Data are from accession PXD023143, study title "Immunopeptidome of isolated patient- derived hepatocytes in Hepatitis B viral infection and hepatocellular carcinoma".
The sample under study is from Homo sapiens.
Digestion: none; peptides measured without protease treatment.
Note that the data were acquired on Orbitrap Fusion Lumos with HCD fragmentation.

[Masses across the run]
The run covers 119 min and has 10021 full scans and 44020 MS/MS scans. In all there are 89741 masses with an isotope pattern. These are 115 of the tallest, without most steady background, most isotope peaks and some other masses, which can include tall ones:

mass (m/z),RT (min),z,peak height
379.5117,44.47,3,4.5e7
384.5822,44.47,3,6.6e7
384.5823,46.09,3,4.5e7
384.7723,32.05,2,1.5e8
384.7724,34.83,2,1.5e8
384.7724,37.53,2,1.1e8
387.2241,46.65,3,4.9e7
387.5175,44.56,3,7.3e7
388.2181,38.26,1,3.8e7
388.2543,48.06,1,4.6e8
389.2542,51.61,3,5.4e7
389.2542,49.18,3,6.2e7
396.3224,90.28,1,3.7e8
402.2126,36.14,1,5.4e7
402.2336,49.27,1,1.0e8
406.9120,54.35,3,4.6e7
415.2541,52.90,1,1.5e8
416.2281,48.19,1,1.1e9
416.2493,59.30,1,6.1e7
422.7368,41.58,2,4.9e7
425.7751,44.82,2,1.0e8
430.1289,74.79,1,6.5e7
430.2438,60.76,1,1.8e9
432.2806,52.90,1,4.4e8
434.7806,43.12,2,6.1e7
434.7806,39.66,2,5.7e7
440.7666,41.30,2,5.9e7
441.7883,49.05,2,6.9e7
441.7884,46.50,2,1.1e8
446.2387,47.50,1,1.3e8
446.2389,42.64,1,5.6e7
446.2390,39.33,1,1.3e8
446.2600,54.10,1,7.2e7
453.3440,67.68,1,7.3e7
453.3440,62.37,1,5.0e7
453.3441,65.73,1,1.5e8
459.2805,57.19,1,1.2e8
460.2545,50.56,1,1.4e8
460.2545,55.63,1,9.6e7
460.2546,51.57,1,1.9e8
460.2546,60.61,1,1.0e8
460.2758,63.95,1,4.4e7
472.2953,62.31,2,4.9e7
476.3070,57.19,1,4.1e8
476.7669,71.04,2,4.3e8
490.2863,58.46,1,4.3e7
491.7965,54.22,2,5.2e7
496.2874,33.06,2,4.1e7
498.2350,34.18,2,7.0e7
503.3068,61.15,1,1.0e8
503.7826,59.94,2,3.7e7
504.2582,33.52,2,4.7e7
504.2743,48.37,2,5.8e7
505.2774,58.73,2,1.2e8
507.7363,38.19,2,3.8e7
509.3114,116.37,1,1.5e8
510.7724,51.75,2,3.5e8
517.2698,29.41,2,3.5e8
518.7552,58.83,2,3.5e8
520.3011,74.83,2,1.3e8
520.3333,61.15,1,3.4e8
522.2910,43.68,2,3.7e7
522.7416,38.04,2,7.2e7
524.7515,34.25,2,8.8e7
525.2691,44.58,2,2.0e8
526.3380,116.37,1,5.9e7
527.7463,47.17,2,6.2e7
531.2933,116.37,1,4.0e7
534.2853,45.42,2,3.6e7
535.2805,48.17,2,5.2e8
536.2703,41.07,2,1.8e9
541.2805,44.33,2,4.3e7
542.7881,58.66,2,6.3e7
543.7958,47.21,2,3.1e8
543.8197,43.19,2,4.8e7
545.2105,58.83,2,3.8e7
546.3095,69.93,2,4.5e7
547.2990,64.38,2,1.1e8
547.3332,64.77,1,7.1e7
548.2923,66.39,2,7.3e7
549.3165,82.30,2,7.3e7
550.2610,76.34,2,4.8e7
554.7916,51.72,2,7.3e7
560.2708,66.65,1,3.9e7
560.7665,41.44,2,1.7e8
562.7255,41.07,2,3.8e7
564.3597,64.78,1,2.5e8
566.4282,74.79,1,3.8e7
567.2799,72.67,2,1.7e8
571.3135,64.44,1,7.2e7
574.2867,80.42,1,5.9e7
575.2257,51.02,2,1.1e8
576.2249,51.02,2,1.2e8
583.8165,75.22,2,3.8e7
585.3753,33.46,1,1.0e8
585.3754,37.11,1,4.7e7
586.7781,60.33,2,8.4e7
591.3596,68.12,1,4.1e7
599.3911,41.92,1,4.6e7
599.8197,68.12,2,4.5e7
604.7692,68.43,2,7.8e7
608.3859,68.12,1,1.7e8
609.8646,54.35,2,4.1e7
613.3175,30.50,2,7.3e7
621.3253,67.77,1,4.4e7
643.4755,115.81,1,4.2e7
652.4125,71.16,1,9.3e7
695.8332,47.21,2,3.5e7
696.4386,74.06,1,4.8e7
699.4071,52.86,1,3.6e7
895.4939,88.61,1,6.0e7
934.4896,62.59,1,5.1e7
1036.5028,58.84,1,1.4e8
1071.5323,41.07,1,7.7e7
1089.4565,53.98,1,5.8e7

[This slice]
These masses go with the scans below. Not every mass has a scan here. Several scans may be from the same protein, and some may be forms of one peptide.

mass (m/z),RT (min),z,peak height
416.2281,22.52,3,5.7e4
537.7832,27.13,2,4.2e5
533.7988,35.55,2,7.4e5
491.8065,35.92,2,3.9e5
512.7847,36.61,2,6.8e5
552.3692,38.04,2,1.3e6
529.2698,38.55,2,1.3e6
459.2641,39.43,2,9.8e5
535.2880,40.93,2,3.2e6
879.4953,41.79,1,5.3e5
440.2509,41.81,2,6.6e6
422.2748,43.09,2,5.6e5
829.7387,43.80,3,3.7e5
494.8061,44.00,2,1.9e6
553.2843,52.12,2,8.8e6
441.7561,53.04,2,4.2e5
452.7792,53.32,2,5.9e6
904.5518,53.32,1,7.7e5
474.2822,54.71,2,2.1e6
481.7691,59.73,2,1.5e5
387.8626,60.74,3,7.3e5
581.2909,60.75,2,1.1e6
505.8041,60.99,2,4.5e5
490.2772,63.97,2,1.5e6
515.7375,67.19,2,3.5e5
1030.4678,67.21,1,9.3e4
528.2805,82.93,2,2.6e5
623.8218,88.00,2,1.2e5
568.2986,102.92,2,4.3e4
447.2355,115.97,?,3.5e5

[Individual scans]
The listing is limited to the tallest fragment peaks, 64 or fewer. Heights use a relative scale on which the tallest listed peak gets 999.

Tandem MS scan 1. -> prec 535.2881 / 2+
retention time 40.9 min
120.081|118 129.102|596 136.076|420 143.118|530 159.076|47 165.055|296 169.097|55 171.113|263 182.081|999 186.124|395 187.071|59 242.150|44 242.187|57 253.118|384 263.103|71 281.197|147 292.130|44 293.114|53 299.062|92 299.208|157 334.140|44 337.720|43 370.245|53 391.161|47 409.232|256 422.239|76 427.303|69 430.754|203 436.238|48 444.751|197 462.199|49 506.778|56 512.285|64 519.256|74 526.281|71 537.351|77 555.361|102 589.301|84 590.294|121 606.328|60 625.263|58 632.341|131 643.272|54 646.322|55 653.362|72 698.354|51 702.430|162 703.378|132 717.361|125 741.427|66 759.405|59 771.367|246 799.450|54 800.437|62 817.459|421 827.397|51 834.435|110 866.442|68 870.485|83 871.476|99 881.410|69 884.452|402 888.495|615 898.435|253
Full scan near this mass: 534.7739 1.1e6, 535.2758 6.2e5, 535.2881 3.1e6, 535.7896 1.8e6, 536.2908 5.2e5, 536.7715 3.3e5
Explained peaks: 182.081 = y1 +Y; 253.118 = y2 +A; 643.272 = y5 +QFD; 771.367 = y6 +K; 884.452 = y7 +L; 506.778 = y8^2+ +K; 186.124 = b2 +GK; 299.208 = b3 +L; 427.303 = b4 +K; 555.361 = b5 +Q; 702.430 = b6 +F; 817.459 = b7 +D; 409.232 = b7^2+; 888.495 = b8 +A; 444.751 = b8^2+; 625.263 = y5-H2O; 866.442 = y7-H2O; 169.097 = b2-NH3; 281.197 = b3-H2O; 537.351 = b5-H2O; 799.450 = b7-H2O; 800.437 = b7-NH3; 870.485 = b8-H2O; 871.476 = b8-NH3; 436.238 = b8-NH3^2+; 526.281 = precursor-H2O^2+; 159.076 = int(DA-CO); 187.071 = int(DA); 242.187 = int(KL); 263.103 = int(FD); 334.140 = int(FDA); 370.245 = int(LKQ); 391.161 = int(QFD); 462.199 = int(QFDA); 519.256 = int(KQFD); 120.081 = imm(F); 136.076 = imm(Y)
Top candidate: GKLKQFDAY (0.99)
Probably mixed in: AVAEKM(+15.99)LQY (2+), giving 171.113 = b2; 242.150 = b3; 646.322 = b6; 698.354 = y5; 759.405 = b7; 827.397 = y6; 898.435 = y7

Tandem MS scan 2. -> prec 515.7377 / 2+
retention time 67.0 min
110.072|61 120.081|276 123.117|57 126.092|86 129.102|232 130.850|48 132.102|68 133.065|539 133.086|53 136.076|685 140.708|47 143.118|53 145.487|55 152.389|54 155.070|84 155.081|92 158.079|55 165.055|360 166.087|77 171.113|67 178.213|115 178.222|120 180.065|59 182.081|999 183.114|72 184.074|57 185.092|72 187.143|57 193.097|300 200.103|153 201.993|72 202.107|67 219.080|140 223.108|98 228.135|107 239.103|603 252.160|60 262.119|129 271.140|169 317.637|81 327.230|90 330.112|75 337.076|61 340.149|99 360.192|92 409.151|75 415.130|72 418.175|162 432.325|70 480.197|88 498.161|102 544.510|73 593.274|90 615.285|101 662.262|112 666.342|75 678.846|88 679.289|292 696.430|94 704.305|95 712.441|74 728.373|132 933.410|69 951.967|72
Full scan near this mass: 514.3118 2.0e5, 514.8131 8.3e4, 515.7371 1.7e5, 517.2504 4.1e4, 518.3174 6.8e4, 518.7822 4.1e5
Explained peaks: 182.081 = y1 +Y; 239.103 = y2 +G; 200.103 = b2 +AQ; 271.140 = b3 +A; 418.175 = b4 +M(+15.99); 679.289 = b6 +FN; 615.285 = b6-CH4SO; 662.262 = b6-NH3; 728.373 = b7-CH4SO; 409.151 = int(M(+15.99)FN); 120.081 = imm(F); 136.076 = imm(Y)
Top candidate: AQAM(+15.99)FNLGY (0.99)

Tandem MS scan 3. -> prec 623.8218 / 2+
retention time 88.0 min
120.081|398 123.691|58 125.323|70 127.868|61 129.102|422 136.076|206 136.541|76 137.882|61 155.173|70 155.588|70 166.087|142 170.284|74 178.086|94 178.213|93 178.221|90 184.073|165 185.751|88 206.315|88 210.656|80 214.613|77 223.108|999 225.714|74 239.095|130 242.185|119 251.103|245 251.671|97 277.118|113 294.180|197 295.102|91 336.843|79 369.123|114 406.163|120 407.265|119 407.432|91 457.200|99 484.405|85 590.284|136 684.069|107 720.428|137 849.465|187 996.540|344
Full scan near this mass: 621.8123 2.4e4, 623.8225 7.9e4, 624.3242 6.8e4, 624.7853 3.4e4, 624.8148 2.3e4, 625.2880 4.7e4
Explained peaks: 166.087 = y1 +F; 294.180 = y2 +K; 407.265 = y3 +L; 720.428 = y6 +EIA; 849.465 = y7 +E; 996.540 = y8 +F; 251.103 = b2 +SY; 223.108 = a2; 242.185 = int(LK); 277.118 = int(FE); 406.163 = int(FEE); 120.081 = imm(F); 136.076 = imm(Y)
Top candidate: SYFEEIALKF (0.99)

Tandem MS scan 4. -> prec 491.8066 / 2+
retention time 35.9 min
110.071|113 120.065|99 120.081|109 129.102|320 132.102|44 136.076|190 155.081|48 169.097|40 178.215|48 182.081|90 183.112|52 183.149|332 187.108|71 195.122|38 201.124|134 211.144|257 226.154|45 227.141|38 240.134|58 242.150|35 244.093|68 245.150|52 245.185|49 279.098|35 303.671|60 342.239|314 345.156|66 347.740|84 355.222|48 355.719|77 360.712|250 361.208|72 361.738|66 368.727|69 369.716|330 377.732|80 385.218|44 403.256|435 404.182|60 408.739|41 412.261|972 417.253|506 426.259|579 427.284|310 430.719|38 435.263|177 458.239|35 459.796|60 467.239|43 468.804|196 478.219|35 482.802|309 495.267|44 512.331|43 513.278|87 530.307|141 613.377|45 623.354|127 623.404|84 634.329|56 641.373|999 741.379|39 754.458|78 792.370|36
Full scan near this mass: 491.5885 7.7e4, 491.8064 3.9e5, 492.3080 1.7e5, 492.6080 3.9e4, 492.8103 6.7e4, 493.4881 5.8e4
Explained peaks: 132.102 = y1 +L; 245.185 = y2 +I; 342.239 = y3 +P; 427.284 = y7^2+; 385.218 = b3 +EVR; 513.278 = b4 +Q; 641.373 = b5 +K; 369.716 = b6^2+ +P; 426.259 = b7^2+ +I; 495.267 = b4-H2O; 360.712 = b6-H2O^2+; 417.253 = b7-H2O^2+; 201.124 = a2; 613.377 = a5; 482.802 = precursor-H2O^2+; 183.149 = int(PI-CO); 211.144 = int(PI); 226.154 = int(KP); 512.331 = int(VRQK)
Top candidate: EVRQKPIL (0.95)

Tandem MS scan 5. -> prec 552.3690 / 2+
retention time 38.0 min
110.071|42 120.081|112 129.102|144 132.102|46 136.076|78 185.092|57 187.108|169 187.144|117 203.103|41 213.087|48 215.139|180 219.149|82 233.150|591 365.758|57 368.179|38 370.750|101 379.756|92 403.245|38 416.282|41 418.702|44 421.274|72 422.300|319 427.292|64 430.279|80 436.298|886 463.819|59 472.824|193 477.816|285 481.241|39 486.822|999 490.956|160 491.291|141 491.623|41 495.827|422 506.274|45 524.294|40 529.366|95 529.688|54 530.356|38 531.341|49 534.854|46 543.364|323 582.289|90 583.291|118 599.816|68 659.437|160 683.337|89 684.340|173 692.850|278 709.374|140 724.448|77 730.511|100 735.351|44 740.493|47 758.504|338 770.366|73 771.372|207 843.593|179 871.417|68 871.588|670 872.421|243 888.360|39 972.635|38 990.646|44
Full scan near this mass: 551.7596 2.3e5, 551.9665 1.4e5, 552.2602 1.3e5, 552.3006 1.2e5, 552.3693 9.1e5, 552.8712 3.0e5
Explained peaks: 132.102 = y1 +I; 233.150 = y2 +T; 403.245 = b3 +FVR; 531.341 = b4 +K; 659.437 = b5 +K; 758.504 = b6 +V; 379.756 = b6^2+; 871.588 = b7 +I; 436.298 = b7^2+; 972.635 = b8 +T; 486.822 = b8^2+; 215.139 = y2-H2O; 427.292 = y4-H2O; 740.493 = b6-H2O; 370.750 = b6-H2O^2+; 477.816 = b8-H2O^2+; 219.149 = a2; 730.511 = a6; 843.593 = a7; 543.364 = precursor-H2O^2+; 120.081 = imm(F)
Top candidate: FVRKKVITI (0.99)

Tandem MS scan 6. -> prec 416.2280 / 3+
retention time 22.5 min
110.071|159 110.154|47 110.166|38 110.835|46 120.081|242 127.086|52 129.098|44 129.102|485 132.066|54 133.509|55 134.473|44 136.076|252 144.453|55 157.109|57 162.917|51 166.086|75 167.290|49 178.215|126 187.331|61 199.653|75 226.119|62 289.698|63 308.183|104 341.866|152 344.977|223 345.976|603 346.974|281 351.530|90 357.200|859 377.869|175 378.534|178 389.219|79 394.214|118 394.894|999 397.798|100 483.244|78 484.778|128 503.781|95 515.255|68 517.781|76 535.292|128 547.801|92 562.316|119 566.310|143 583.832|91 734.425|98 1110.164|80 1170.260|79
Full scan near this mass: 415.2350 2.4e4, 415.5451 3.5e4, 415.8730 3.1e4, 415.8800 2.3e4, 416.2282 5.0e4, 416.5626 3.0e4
Explained peaks: -
Top candidate: no confident match

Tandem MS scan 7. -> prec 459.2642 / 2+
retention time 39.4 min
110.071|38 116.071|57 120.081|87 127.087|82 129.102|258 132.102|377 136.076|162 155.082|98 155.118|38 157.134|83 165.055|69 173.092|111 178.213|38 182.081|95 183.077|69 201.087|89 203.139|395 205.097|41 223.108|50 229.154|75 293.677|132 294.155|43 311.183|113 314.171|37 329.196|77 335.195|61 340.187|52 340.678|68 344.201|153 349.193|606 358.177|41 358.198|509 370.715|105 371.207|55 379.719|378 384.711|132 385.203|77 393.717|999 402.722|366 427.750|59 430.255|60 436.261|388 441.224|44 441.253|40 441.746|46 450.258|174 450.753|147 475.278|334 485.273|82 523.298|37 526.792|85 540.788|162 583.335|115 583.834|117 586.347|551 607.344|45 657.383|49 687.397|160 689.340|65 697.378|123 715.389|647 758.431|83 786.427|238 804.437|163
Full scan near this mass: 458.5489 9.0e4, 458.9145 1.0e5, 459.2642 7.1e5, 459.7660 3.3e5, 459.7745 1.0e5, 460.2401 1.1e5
Explained peaks: 132.102 = y1 +L; 203.139 = y2 +A; 607.344 = y5 +FKE; 155.082 = b2 +GP; 311.183 = b3 +R; 586.347 = b5 +FK; 293.677 = b5^2+; 715.389 = b6 +E; 358.198 = b6^2+; 786.427 = b7 +A; 393.717 = b7^2+; 314.171 = y3-H2O; 294.155 = b3-NH3; 441.224 = b4-NH3; 697.378 = b6-H2O; 349.193 = b6-H2O^2+; 384.711 = b7-H2O^2+; 385.203 = b7-NH3^2+; 127.087 = a2; 687.397 = a6; 758.431 = a7; 450.258 = precursor-H2O^2+; 450.753 = precursor-NH3^2+; 173.092 = int(EA-CO); 183.077 = int(EA-H2O); 201.087 = int(EA); 120.081 = imm(F)
Top candidate: GPRFKEAL (0.90)

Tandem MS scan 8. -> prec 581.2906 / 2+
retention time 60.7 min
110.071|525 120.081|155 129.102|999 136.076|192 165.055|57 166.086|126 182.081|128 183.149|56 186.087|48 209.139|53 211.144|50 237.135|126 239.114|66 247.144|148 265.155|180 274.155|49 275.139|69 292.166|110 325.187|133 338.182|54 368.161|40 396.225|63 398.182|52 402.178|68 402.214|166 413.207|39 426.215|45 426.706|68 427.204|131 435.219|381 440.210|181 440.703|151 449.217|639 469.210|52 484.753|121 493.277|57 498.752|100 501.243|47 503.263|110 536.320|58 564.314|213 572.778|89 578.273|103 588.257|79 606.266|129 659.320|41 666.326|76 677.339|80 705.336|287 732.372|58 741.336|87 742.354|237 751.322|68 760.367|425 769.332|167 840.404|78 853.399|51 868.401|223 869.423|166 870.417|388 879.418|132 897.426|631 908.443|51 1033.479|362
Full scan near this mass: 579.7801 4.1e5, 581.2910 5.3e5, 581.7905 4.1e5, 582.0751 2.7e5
Explained peaks: 166.086 = y1 +F; 265.155 = y2 +V; 402.214 = y3 +H; 503.263 = y4 +T; 666.326 = y5 +Y; 870.417 = y7 +GF; 1033.479 = y8 +Y; 292.166 = b2 +KY; 659.320 = b5 +GFY; 760.367 = b6 +T; 897.426 = b7 +H; 449.217 = b7^2+; 498.752 = b8^2+ +V; 247.144 = y2-H2O; 426.706 = y7-H2O^2+; 274.155 = b2-H2O; 275.139 = b2-NH3; 742.354 = b6-H2O; 879.418 = b7-H2O; 440.210 = b7-H2O^2+; 440.703 = b7-NH3^2+; 732.372 = a6; 572.778 = precursor-NH3^2+; 209.139 = int(HV-CO); 237.135 = int(HV); 239.114 = int(TH); 338.182 = int(THV); 368.161 = int(YGF); 402.178 = int(YTH); 469.210 = int(GFYT); 501.243 = int(YTHV); 110.071 = imm(H); 120.081 = imm(F); 136.076 = imm(Y)
Top candidate: KYGFYTHVF (0.99)

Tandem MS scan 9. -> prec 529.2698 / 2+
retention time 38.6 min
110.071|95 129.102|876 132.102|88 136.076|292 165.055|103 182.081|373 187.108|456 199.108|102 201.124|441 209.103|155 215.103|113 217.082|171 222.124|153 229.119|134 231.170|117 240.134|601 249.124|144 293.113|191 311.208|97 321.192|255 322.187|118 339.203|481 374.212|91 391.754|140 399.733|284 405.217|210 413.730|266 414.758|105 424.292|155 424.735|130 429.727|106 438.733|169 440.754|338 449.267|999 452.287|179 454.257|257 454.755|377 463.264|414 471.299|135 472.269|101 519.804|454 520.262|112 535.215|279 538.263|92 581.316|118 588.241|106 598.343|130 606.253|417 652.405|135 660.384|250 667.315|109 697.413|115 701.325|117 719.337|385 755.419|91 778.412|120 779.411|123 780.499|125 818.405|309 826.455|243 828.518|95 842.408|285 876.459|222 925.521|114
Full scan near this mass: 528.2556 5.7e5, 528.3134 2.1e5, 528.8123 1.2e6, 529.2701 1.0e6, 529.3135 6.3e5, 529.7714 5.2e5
Explained peaks: 182.081 = y1 +Y; 535.215 = y4 +HSE; 606.253 = y5 +A; 719.337 = y6 +I; 818.405 = y7 +V; 240.134 = b2 +(-17.03)-QK; 339.203 = b3 +V; 452.287 = b4 +I; 660.384 = b6 +AH; 374.212 = b7^2+ +S; 876.459 = b8 +E; 438.733 = b8^2+; 293.113 = y2-H2O; 588.241 = y5-H2O; 701.325 = y6-H2O; 222.124 = b2-H2O; 321.192 = b3-H2O; 429.727 = b8-H2O^2+; 311.208 = a3; 424.292 = a4; 520.262 = precursor-H2O^2+; 322.187 = int(IAH); 110.071 = imm(H); 136.076 = imm(Y)
Top candidate: (-17.03)-QKVIAHSEY (0.99)

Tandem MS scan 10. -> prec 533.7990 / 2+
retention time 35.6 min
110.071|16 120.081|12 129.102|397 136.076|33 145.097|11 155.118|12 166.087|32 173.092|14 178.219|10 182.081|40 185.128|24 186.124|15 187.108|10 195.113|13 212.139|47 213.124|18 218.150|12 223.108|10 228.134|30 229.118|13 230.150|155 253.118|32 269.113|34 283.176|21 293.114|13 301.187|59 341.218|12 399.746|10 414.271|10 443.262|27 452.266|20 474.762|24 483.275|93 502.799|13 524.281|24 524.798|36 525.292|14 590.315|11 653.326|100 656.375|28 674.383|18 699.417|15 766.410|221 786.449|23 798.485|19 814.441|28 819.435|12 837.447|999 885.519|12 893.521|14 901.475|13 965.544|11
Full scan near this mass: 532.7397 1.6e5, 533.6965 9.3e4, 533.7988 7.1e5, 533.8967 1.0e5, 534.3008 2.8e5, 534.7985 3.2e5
Explained peaks: 182.081 = y1 +Y; 269.113 = y2 +S; 524.281 = y4 +RV; 653.326 = y5 +E; 766.410 = y6 +L; 837.447 = y7 +A; 965.544 = y8 +K; 483.275 = y8^2+; 230.150 = b2 +TK; 301.187 = b3 +A; 414.271 = b4 +L; 699.417 = b6 +ER; 798.485 = b7 +V; 399.746 = b7^2+; 885.519 = b8 +S; 443.262 = b8^2+; 819.435 = y7-H2O; 474.762 = y8-NH3^2+; 212.139 = b2-H2O; 213.124 = b2-NH3; 283.176 = b3-H2O; 524.798 = precursor-H2O^2+; 185.128 = int(AL); 187.108 = int(VS); 136.076 = imm(Y)
Top candidate: TKALERVSY (0.99)

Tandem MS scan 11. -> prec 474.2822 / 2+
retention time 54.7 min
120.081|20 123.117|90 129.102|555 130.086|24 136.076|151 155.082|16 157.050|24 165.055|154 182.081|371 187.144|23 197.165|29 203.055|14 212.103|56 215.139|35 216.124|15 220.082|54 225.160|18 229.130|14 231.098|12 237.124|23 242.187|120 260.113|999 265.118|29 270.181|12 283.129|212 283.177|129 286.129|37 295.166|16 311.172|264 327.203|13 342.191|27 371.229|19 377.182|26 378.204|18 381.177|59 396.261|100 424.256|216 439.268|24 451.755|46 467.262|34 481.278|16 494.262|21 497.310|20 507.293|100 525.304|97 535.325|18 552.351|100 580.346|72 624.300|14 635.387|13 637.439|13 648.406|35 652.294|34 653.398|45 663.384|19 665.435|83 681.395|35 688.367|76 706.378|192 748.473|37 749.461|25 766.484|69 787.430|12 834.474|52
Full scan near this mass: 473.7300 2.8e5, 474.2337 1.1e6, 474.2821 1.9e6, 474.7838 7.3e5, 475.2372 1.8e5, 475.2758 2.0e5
Explained peaks: 182.081 = y1 +Y; 283.129 = y2 +T; 706.378 = y7; 834.474 = y8 +K; 242.187 = b2 +LK; 396.261 = b4 +PG; 552.351 = b6 +GV; 665.435 = b7 +L; 766.484 = b8 +T; 265.118 = y2-H2O; 378.204 = y3-H2O; 688.367 = y7-H2O; 225.160 = b2-NH3; 535.325 = b6-NH3; 648.406 = b7-NH3; 748.473 = b8-H2O; 749.461 = b8-NH3; 637.439 = a7; 212.103 = int(PGG); 270.181 = int(GVL); 283.177 = int(KPG); 311.172 = int(PGGV); 327.203 = int(GGVL); 371.229 = int(GVLT); 424.256 = int(PGGVL); 525.304 = int(PGGVLT); 136.076 = imm(Y)
Top candidate: LKPGGVLTY (0.99)

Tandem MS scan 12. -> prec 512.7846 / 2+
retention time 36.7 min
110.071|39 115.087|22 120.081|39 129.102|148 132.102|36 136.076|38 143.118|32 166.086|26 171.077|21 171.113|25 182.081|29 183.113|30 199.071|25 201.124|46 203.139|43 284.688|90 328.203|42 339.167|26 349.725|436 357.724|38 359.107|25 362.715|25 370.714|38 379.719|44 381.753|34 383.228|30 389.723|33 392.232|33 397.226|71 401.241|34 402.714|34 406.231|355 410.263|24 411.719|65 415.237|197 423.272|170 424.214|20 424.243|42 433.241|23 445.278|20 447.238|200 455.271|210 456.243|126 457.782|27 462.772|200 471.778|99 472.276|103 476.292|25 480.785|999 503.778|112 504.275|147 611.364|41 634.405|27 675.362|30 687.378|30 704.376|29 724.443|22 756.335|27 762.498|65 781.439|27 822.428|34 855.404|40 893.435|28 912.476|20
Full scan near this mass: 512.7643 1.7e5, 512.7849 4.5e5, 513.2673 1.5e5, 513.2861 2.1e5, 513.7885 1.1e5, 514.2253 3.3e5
Explained peaks: 132.102 = y1 +L; 203.139 = y2 +A; 634.405 = y5 +RKF; 762.498 = y6 +K; 381.753 = y6^2+; 455.271 = y7^2+ +M(+15.99); 675.362 = b5; 822.428 = b6 +F; 411.719 = b6^2+; 447.238 = b7^2+ +A; 423.272 = y7-CH4SO^2+; 199.071 = b2-CH4SO; 611.364 = b5-CH4SO; 402.714 = b6-H2O^2+; 480.785 = precursor-CH4SO^2+; 503.778 = precursor-H2O^2+; 504.275 = precursor-NH3^2+; 120.081 = imm(F)
Top candidate: DM(+15.99)KRKFAL (0.95)

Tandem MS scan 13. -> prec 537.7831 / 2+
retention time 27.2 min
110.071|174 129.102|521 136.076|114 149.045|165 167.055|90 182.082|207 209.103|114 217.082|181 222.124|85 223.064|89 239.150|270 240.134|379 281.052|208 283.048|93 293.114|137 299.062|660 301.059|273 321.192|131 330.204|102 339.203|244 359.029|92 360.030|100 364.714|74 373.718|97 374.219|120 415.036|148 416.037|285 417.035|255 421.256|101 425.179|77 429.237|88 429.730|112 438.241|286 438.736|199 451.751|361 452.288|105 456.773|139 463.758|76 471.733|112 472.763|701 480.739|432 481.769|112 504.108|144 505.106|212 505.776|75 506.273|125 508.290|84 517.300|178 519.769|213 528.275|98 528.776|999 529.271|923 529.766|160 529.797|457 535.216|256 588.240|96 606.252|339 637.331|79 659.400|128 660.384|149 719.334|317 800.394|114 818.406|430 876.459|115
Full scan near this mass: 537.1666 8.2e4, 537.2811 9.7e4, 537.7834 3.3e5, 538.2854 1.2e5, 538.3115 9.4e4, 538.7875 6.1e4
Compared with scan 9, this peptide measures about 17.03 Da heavier. Recurring here: scan 9's y1, y4, y5, y6 and y7.
Explained peaks: 182.082 = y1 +Y; 535.216 = y4 +HSE; 606.252 = y5 +A; 719.334 = y6 +I; 818.406 = y7 +V; 293.114 = y2-H2O; 588.240 = y5-H2O; 800.394 = y7-H2O; 239.150 = b2-H2O; 240.134 = b2-NH3; 452.288 = b4-NH3; 659.400 = b6-H2O; 660.384 = b6-NH3; 330.204 = b6-H2O^2+; 373.718 = b7-H2O^2+; 876.459 = b8-NH3; 438.241 = b8-H2O^2+; 438.736 = b8-NH3^2+; 528.776 = precursor-H2O^2+; 529.271 = precursor-NH3^2+; 209.103 = int(AH); 217.082 = int(SE); 421.256 = int(VIAH); 425.179 = int(AHSE); 110.071 = imm(H); 136.076 = imm(Y)
Top candidate: QKVIAHSEY (0.99)

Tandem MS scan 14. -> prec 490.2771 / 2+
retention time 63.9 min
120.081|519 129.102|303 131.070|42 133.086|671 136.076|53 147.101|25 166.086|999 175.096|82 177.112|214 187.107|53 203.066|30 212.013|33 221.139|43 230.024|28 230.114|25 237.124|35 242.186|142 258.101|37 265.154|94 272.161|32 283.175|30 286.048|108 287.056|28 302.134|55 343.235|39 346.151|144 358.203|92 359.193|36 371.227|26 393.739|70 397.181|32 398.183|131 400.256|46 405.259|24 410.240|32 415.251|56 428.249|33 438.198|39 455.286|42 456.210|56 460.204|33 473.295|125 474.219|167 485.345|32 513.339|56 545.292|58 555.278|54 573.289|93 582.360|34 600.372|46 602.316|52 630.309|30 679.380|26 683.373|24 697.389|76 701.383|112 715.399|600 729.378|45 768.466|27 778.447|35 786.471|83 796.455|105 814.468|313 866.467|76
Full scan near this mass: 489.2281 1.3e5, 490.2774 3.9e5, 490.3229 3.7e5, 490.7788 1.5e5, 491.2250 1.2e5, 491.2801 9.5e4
Explained peaks: 166.086 = y1 +F; 265.154 = y2 +V; 866.467 = y8; 242.186 = b2 +LK; 343.235 = b3 +T; 400.256 = b4 +G; 513.339 = b5 +I; 600.372 = b6 +S; 715.399 = b7 +D; 358.203 = b7^2+; 814.468 = b8 +V; 582.360 = b6-H2O; 697.389 = b7-H2O; 796.455 = b8-H2O; 485.345 = a5; 786.471 = a8; 203.066 = int(SD); 272.161 = int(TGI); 302.134 = int(SDV); 359.193 = int(TGIS); 120.081 = imm(F)
Top candidate: LKTGISDVF (0.99)

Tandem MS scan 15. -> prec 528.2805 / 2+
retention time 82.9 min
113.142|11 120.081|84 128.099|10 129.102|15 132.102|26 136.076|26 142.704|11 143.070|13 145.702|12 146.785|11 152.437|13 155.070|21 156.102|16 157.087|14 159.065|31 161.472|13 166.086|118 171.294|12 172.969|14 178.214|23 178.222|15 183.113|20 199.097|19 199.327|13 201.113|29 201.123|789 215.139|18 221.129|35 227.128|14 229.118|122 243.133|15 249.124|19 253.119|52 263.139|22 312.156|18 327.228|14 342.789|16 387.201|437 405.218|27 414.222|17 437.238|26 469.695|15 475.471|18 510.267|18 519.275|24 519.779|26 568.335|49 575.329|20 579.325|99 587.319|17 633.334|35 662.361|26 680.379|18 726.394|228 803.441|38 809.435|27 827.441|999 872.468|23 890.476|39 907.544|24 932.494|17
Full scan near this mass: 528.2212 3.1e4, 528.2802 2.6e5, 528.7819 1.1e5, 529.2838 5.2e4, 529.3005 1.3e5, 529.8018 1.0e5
Explained peaks: 166.086 = y1 +F; 253.119 = y2 +S; 579.325 = y5 +RIG; 726.394 = y6 +F; 827.441 = y7 +T; 414.222 = y7^2+; 229.118 = b2 +DI; 633.334 = b5 +TFR; 803.441 = b7 +IG; 890.476 = b8 +S; 809.435 = y7-H2O; 312.156 = b3-H2O; 872.468 = b8-H2O; 201.123 = a2; 519.275 = precursor-H2O^2+; 215.139 = int(IT); 221.129 = int(TF-CO); 249.124 = int(TF); 120.081 = imm(F); 519.779 = precursor-H2O^2+ 13C
Top candidate: DITFRIGSF (0.99)

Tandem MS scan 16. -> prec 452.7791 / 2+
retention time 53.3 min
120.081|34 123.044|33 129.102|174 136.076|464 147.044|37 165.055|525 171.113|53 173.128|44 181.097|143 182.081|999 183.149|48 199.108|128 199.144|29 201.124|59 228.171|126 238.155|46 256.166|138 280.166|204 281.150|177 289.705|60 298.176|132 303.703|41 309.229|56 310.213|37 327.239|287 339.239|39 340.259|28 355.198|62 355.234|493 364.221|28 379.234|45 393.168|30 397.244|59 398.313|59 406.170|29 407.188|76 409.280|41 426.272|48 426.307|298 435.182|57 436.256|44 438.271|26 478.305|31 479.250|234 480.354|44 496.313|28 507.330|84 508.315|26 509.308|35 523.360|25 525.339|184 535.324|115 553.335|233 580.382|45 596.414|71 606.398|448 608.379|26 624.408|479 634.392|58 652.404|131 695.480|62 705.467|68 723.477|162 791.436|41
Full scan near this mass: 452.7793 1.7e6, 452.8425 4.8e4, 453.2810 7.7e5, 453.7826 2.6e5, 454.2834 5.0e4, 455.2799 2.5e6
Explained peaks: 182.081 = y1 +Y; 281.150 = y2 +V; 479.250 = y4 +PT; 228.171 = b2 +VK; 327.239 = b3 +V; 426.307 = b4 +V; 523.360 = b5 +P; 624.408 = b6 +T; 723.477 = b7 +V; 309.229 = b3-H2O; 310.213 = b3-NH3; 409.280 = b4-NH3; 606.398 = b6-H2O; 303.703 = b6-H2O^2+; 705.467 = b7-H2O; 398.313 = a4; 596.414 = a6; 695.480 = a7; 171.113 = int(PT-CO); 173.128 = int(TV-CO); 181.097 = int(PT-H2O); 199.108 = int(PT); 199.144 = int(VV); 201.124 = int(TV); 280.166 = int(VPT-H2O); 298.176 = int(VPT); 397.244 = int(VVPT); 136.076 = imm(Y)
Top candidate: VKVVPTVY (0.99)

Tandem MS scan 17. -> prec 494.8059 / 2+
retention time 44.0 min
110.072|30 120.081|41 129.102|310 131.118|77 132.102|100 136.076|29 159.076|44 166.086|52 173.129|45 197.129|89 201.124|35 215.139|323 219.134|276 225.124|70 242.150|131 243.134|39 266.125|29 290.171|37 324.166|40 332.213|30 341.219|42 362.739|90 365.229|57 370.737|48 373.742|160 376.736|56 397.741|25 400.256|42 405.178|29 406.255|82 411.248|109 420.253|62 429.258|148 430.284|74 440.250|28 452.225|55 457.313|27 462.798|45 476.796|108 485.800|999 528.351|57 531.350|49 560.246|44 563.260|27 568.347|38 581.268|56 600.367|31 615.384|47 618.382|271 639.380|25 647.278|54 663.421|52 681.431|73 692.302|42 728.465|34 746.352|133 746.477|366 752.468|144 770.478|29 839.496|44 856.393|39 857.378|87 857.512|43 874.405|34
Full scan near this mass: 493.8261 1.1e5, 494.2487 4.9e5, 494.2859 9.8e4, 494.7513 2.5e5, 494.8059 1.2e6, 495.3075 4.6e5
Explained peaks: 132.102 = y1 +L; 219.134 = y2 +S; 290.171 = y3 +A; 531.350 = y5 +KL; 618.382 = y6 +S; 746.477 = y7 +K; 373.742 = y7^2+; 430.284 = y8^2+ +I; 243.134 = b2 +EI; 770.478 = b7; 857.512 = b8 +S; 429.258 = b8^2+; 201.124 = y2-H2O; 600.367 = y6-H2O; 728.465 = y7-H2O; 365.229 = y7-NH3^2+; 225.124 = b2-H2O; 440.250 = b4-H2O; 568.347 = b5-H2O; 681.431 = b6-H2O; 341.219 = b6-H2O^2+; 752.468 = b7-H2O; 376.736 = b7-H2O^2+; 839.496 = b8-H2O; 420.253 = b8-H2O^2+; 215.139 = a2; 485.800 = precursor-H2O^2+; 159.076 = int(AS); 400.256 = int(SKLA); 457.313 = int(IKSK)
Top candidate: EIKSKLASL (0.99)
Probably mixed in: IQVSHQEF (2+), giving 166.086 = y1; 242.150 = b2; 560.246 = y4; 647.278 = y5; 746.352 = y6; 874.405 = y7

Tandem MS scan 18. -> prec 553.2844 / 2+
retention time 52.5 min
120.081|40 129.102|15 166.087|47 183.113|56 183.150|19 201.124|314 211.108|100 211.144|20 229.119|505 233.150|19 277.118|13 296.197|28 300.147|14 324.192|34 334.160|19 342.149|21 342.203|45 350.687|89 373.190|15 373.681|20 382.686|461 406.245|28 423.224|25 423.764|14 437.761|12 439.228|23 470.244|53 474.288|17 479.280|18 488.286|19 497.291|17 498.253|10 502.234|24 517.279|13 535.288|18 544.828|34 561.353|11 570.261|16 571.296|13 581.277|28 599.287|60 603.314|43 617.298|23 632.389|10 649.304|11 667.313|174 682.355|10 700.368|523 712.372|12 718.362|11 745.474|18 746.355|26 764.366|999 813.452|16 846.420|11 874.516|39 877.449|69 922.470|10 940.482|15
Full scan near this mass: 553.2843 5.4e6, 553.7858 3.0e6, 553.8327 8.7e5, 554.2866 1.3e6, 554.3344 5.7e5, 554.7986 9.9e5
Explained peaks: 166.087 = y1 +F; 423.224 = y3 +KE; 570.261 = y4 +M(+15.99); 667.313 = y5 +P; 334.160 = y5^2+; 764.366 = y6 +P; 382.686 = y6^2+; 877.449 = y7 +I; 439.228 = y7^2+; 229.119 = b2 +EV; 342.203 = b3 +I; 940.482 = b8; 277.118 = y2-H2O; 603.314 = y5-CH4SO; 649.304 = y5-H2O; 700.368 = y6-CH4SO; 746.355 = y6-H2O; 350.687 = y6-CH4SO^2+; 373.681 = y6-H2O^2+; 813.452 = y7-CH4SO; 211.108 = b2-H2O; 324.192 = b3-H2O; 922.470 = b8-H2O; 201.124 = a2; 183.150 = int(IP-CO); 211.144 = int(IP); 342.149 = int(PPM(+15.99)); 373.190 = int(PM(+15.99)K); 470.244 = int(PPM(+15.99)K); 502.234 = int(PM(+15.99)KE); 599.287 = int(PPM(+15.99)KE); 120.081 = imm(F)
Top candidate: EVIPPM(+15.99)KEF (0.99)

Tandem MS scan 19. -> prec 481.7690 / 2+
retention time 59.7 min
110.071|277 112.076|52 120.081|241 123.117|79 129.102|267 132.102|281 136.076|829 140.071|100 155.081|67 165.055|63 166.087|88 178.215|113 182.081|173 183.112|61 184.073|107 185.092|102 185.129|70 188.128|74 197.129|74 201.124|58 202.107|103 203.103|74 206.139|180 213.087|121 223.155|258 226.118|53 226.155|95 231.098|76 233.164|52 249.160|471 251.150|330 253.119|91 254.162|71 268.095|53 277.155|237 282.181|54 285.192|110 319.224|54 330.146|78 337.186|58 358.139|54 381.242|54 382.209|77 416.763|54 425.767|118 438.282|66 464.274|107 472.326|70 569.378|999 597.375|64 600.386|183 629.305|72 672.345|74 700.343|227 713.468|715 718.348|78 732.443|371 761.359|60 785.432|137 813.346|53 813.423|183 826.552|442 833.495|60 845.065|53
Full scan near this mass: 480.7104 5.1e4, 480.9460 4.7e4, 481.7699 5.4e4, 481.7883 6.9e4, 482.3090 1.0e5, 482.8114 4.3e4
Explained peaks: 132.102 = y1 +L; 472.326 = y4 +RAL; 569.378 = y5 +P; 285.192 = y5^2+; 732.443 = y6 +Y; 833.495 = y7 +T; 231.098 = b2 +ET; 718.348 = b6; 213.087 = b2-H2O; 629.305 = b5-H2O; 700.343 = b6-H2O; 813.423 = b7-H2O; 203.103 = a2; 438.282 = int(PRAL); 136.076 = imm(Y)
Top candidate: ETYPRALL (0.99)

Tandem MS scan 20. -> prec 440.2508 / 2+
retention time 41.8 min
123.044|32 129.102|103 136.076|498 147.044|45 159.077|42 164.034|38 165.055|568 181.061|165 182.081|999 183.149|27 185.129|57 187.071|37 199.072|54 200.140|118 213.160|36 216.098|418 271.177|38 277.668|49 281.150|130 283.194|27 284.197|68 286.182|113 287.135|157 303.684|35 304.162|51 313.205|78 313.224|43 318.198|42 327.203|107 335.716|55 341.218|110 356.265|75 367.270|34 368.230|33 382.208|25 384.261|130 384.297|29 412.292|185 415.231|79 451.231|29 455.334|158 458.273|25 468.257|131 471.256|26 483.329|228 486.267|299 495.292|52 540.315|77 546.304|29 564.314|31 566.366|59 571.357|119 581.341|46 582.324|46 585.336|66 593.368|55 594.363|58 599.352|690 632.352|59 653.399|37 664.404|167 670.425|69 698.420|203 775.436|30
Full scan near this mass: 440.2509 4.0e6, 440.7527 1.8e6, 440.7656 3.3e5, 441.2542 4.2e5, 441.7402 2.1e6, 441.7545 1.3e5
Explained peaks: 182.081 = y1 +Y; 281.150 = y2 +V; 593.368 = y5 +KAL; 664.404 = y6 +A; 216.098 = b2 +SQ; 287.135 = b3 +A; 415.231 = b4 +K; 486.267 = b5 +A; 599.352 = b6 +L; 698.420 = b7 +V; 775.436 = y7-NH3; 199.072 = b2-NH3; 468.257 = b5-H2O; 581.341 = b6-H2O; 582.324 = b6-NH3; 458.273 = a5; 571.357 = a6; 670.425 = a7; 185.129 = int(AL); 200.140 = int(AK); 213.160 = int(LV); 271.177 = int(AKA); 284.197 = int(ALV); 313.224 = int(KAL); 384.261 = int(AKAL); 412.292 = int(KALV); 136.076 = imm(Y)
Top candidate: SQAKALVY (0.99)

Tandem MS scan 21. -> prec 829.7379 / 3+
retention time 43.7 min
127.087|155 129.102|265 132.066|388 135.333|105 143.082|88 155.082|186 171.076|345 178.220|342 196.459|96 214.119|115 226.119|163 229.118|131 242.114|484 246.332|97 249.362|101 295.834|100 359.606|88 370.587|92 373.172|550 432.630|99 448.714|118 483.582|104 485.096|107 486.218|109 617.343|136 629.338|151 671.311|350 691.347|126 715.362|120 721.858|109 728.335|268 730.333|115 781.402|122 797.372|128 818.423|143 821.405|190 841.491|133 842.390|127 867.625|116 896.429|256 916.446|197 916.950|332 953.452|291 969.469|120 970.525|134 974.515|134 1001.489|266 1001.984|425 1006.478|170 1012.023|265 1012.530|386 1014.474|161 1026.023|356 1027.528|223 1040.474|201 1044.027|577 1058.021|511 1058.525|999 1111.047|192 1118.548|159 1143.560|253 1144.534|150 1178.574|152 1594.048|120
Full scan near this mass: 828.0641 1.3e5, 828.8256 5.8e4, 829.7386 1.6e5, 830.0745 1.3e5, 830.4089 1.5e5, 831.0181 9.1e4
Explained peaks: -
Top candidate: unknown

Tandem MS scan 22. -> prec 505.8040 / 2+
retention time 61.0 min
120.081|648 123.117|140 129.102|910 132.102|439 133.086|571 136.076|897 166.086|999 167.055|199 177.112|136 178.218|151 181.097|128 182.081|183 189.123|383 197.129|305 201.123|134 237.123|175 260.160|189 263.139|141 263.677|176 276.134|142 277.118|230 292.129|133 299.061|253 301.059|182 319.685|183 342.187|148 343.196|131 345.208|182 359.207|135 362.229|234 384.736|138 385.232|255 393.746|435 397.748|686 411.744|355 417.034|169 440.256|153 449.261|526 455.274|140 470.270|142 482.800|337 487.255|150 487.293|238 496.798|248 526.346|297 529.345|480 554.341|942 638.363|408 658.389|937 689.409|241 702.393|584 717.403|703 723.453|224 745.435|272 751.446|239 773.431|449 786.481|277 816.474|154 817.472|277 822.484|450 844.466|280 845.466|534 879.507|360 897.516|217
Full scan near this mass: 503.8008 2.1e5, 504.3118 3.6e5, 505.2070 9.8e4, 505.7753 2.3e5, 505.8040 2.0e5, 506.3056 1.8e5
Explained peaks: 132.102 = y1 +L; 189.123 = y2 +G; 260.160 = y3 +A; 529.345 = y5 +RI; 658.389 = y6 +E; 786.481 = y7 +K; 393.746 = y7^2+; 638.363 = b5; 319.685 = b5^2+; 751.446 = b6 +I; 822.484 = b7 +A; 411.744 = b7^2+; 879.507 = b8 +G; 440.256 = b8^2+; 384.736 = y7-H2O^2+; 385.232 = y7-NH3^2+; 197.129 = a2; 723.453 = a6; 496.798 = precursor-H2O^2+; 470.270 = int(ERIA)
Top candidate: (-17.03)-QLKERIAGL (0.99)
Probably mixed in: GQRLVYQF (2+), giving 166.086 = y1; 342.187 = b3; 455.274 = b4; 554.341 = b5; 717.403 = b6; 845.466 = b7

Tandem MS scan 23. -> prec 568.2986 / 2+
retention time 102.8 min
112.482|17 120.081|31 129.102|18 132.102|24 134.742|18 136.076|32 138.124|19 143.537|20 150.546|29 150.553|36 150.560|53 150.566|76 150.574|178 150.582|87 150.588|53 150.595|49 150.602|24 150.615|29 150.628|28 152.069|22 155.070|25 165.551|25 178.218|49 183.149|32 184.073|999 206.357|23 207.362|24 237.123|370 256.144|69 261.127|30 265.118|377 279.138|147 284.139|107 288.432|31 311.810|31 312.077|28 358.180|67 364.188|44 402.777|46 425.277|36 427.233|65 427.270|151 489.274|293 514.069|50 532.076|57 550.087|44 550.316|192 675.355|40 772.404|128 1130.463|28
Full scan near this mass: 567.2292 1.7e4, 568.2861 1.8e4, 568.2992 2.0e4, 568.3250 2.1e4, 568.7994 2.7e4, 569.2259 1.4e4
Explained peaks: 132.102 = y1 +L; 279.138 = y2 +M(+15.99); 489.274 = y4 +PL; 675.355 = y5 +W; 772.404 = y6 +P; 265.118 = b2 +TY; 364.188 = b3 +V; 261.127 = y2-H2O; 425.277 = y4-CH4SO; 237.123 = a2; 358.180 = int(PLM(+15.99)); 136.076 = imm(Y)
Top candidate: TYVPWPLM(+15.99)L (0.99)

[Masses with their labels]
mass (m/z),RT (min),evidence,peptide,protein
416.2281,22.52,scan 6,unlabelled,-
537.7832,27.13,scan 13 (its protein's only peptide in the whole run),QKVIAHSEY,MTHFS (rests on one peptide)
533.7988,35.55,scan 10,TKALERVSY,SEL1L
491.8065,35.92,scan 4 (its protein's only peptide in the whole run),EVRQKPIL,KIAA0930 (rests on one peptide)
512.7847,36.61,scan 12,DM(+15.99)KRKFAL,ITPR2
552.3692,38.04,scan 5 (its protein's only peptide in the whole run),FVRKKVITI,MNDA (rests on one peptide)
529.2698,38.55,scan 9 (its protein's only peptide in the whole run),(-17.03)-QKVIAHSEY,MTHFS (rests on one peptide)
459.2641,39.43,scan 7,GPRFKEAL,ITPR2
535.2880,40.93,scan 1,GKLKQFDAY,ERGIC3
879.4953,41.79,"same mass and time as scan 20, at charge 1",SQAKALVY,SEL1L
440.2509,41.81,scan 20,SQAKALVY,SEL1L
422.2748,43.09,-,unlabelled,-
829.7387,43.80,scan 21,unlabelled,-
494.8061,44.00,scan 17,EIKSKLASL,POLE
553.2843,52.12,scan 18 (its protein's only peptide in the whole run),EVIPPM(+15.99)KEF,NDUFB6 (rests on one peptide)
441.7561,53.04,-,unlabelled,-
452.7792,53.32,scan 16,VKVVPTVY,ERGIC3
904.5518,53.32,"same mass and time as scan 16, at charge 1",VKVVPTVY,ERGIC3
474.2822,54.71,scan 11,LKPGGVLTY,GAMT
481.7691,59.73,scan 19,ETYPRALL,SEL1L
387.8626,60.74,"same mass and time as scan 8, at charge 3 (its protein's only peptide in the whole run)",KYGFYTHVF,F2 (rests on one peptide)
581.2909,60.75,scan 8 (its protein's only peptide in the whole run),KYGFYTHVF,F2 (rests on one peptide)
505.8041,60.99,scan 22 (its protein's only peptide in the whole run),(-17.03)-QLKERIAGL,GOLGB1 (rests on one peptide)
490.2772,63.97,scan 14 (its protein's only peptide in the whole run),LKTGISDVF,NCL (rests on one peptide)
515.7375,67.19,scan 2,AQAM(+15.99)FNLGY,SEL1L
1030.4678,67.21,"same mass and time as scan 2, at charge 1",AQAM(+15.99)FNLGY,SEL1L
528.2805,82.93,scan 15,DITFRIGSF,ACACB
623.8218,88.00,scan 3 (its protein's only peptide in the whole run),SYFEEIALKF,VPS18 (rests on one peptide)
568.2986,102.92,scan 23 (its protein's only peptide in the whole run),TYVPWPLM(+15.99)L,LCMT2 (rests on one peptide)
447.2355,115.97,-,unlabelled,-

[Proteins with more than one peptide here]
- Scans 1 and 16: 2 peptides of Endoplasmic reticulum-Golgi intermediate compartment protein 3 (ERGIC3, Q9Y282). These scans cover residues 5-13 and 280-287 of its 383 residues.
- Scans 2, 10, 19 and 20: 4 peptides of Protein sel-1 homolog 1 (SEL1L, Q9UBV2). These scans cover residues 219-227, 274-281, 609-616 and 664-672 of its 794 residues.
- Scans 7 and 12: 2 peptides of Inositol 1,4,5-trisphosphate-gated calcium channel ITPR2 (ITPR2, Q14571). These scans cover residues 826-833 and 1585-1592 of its 2701 residues.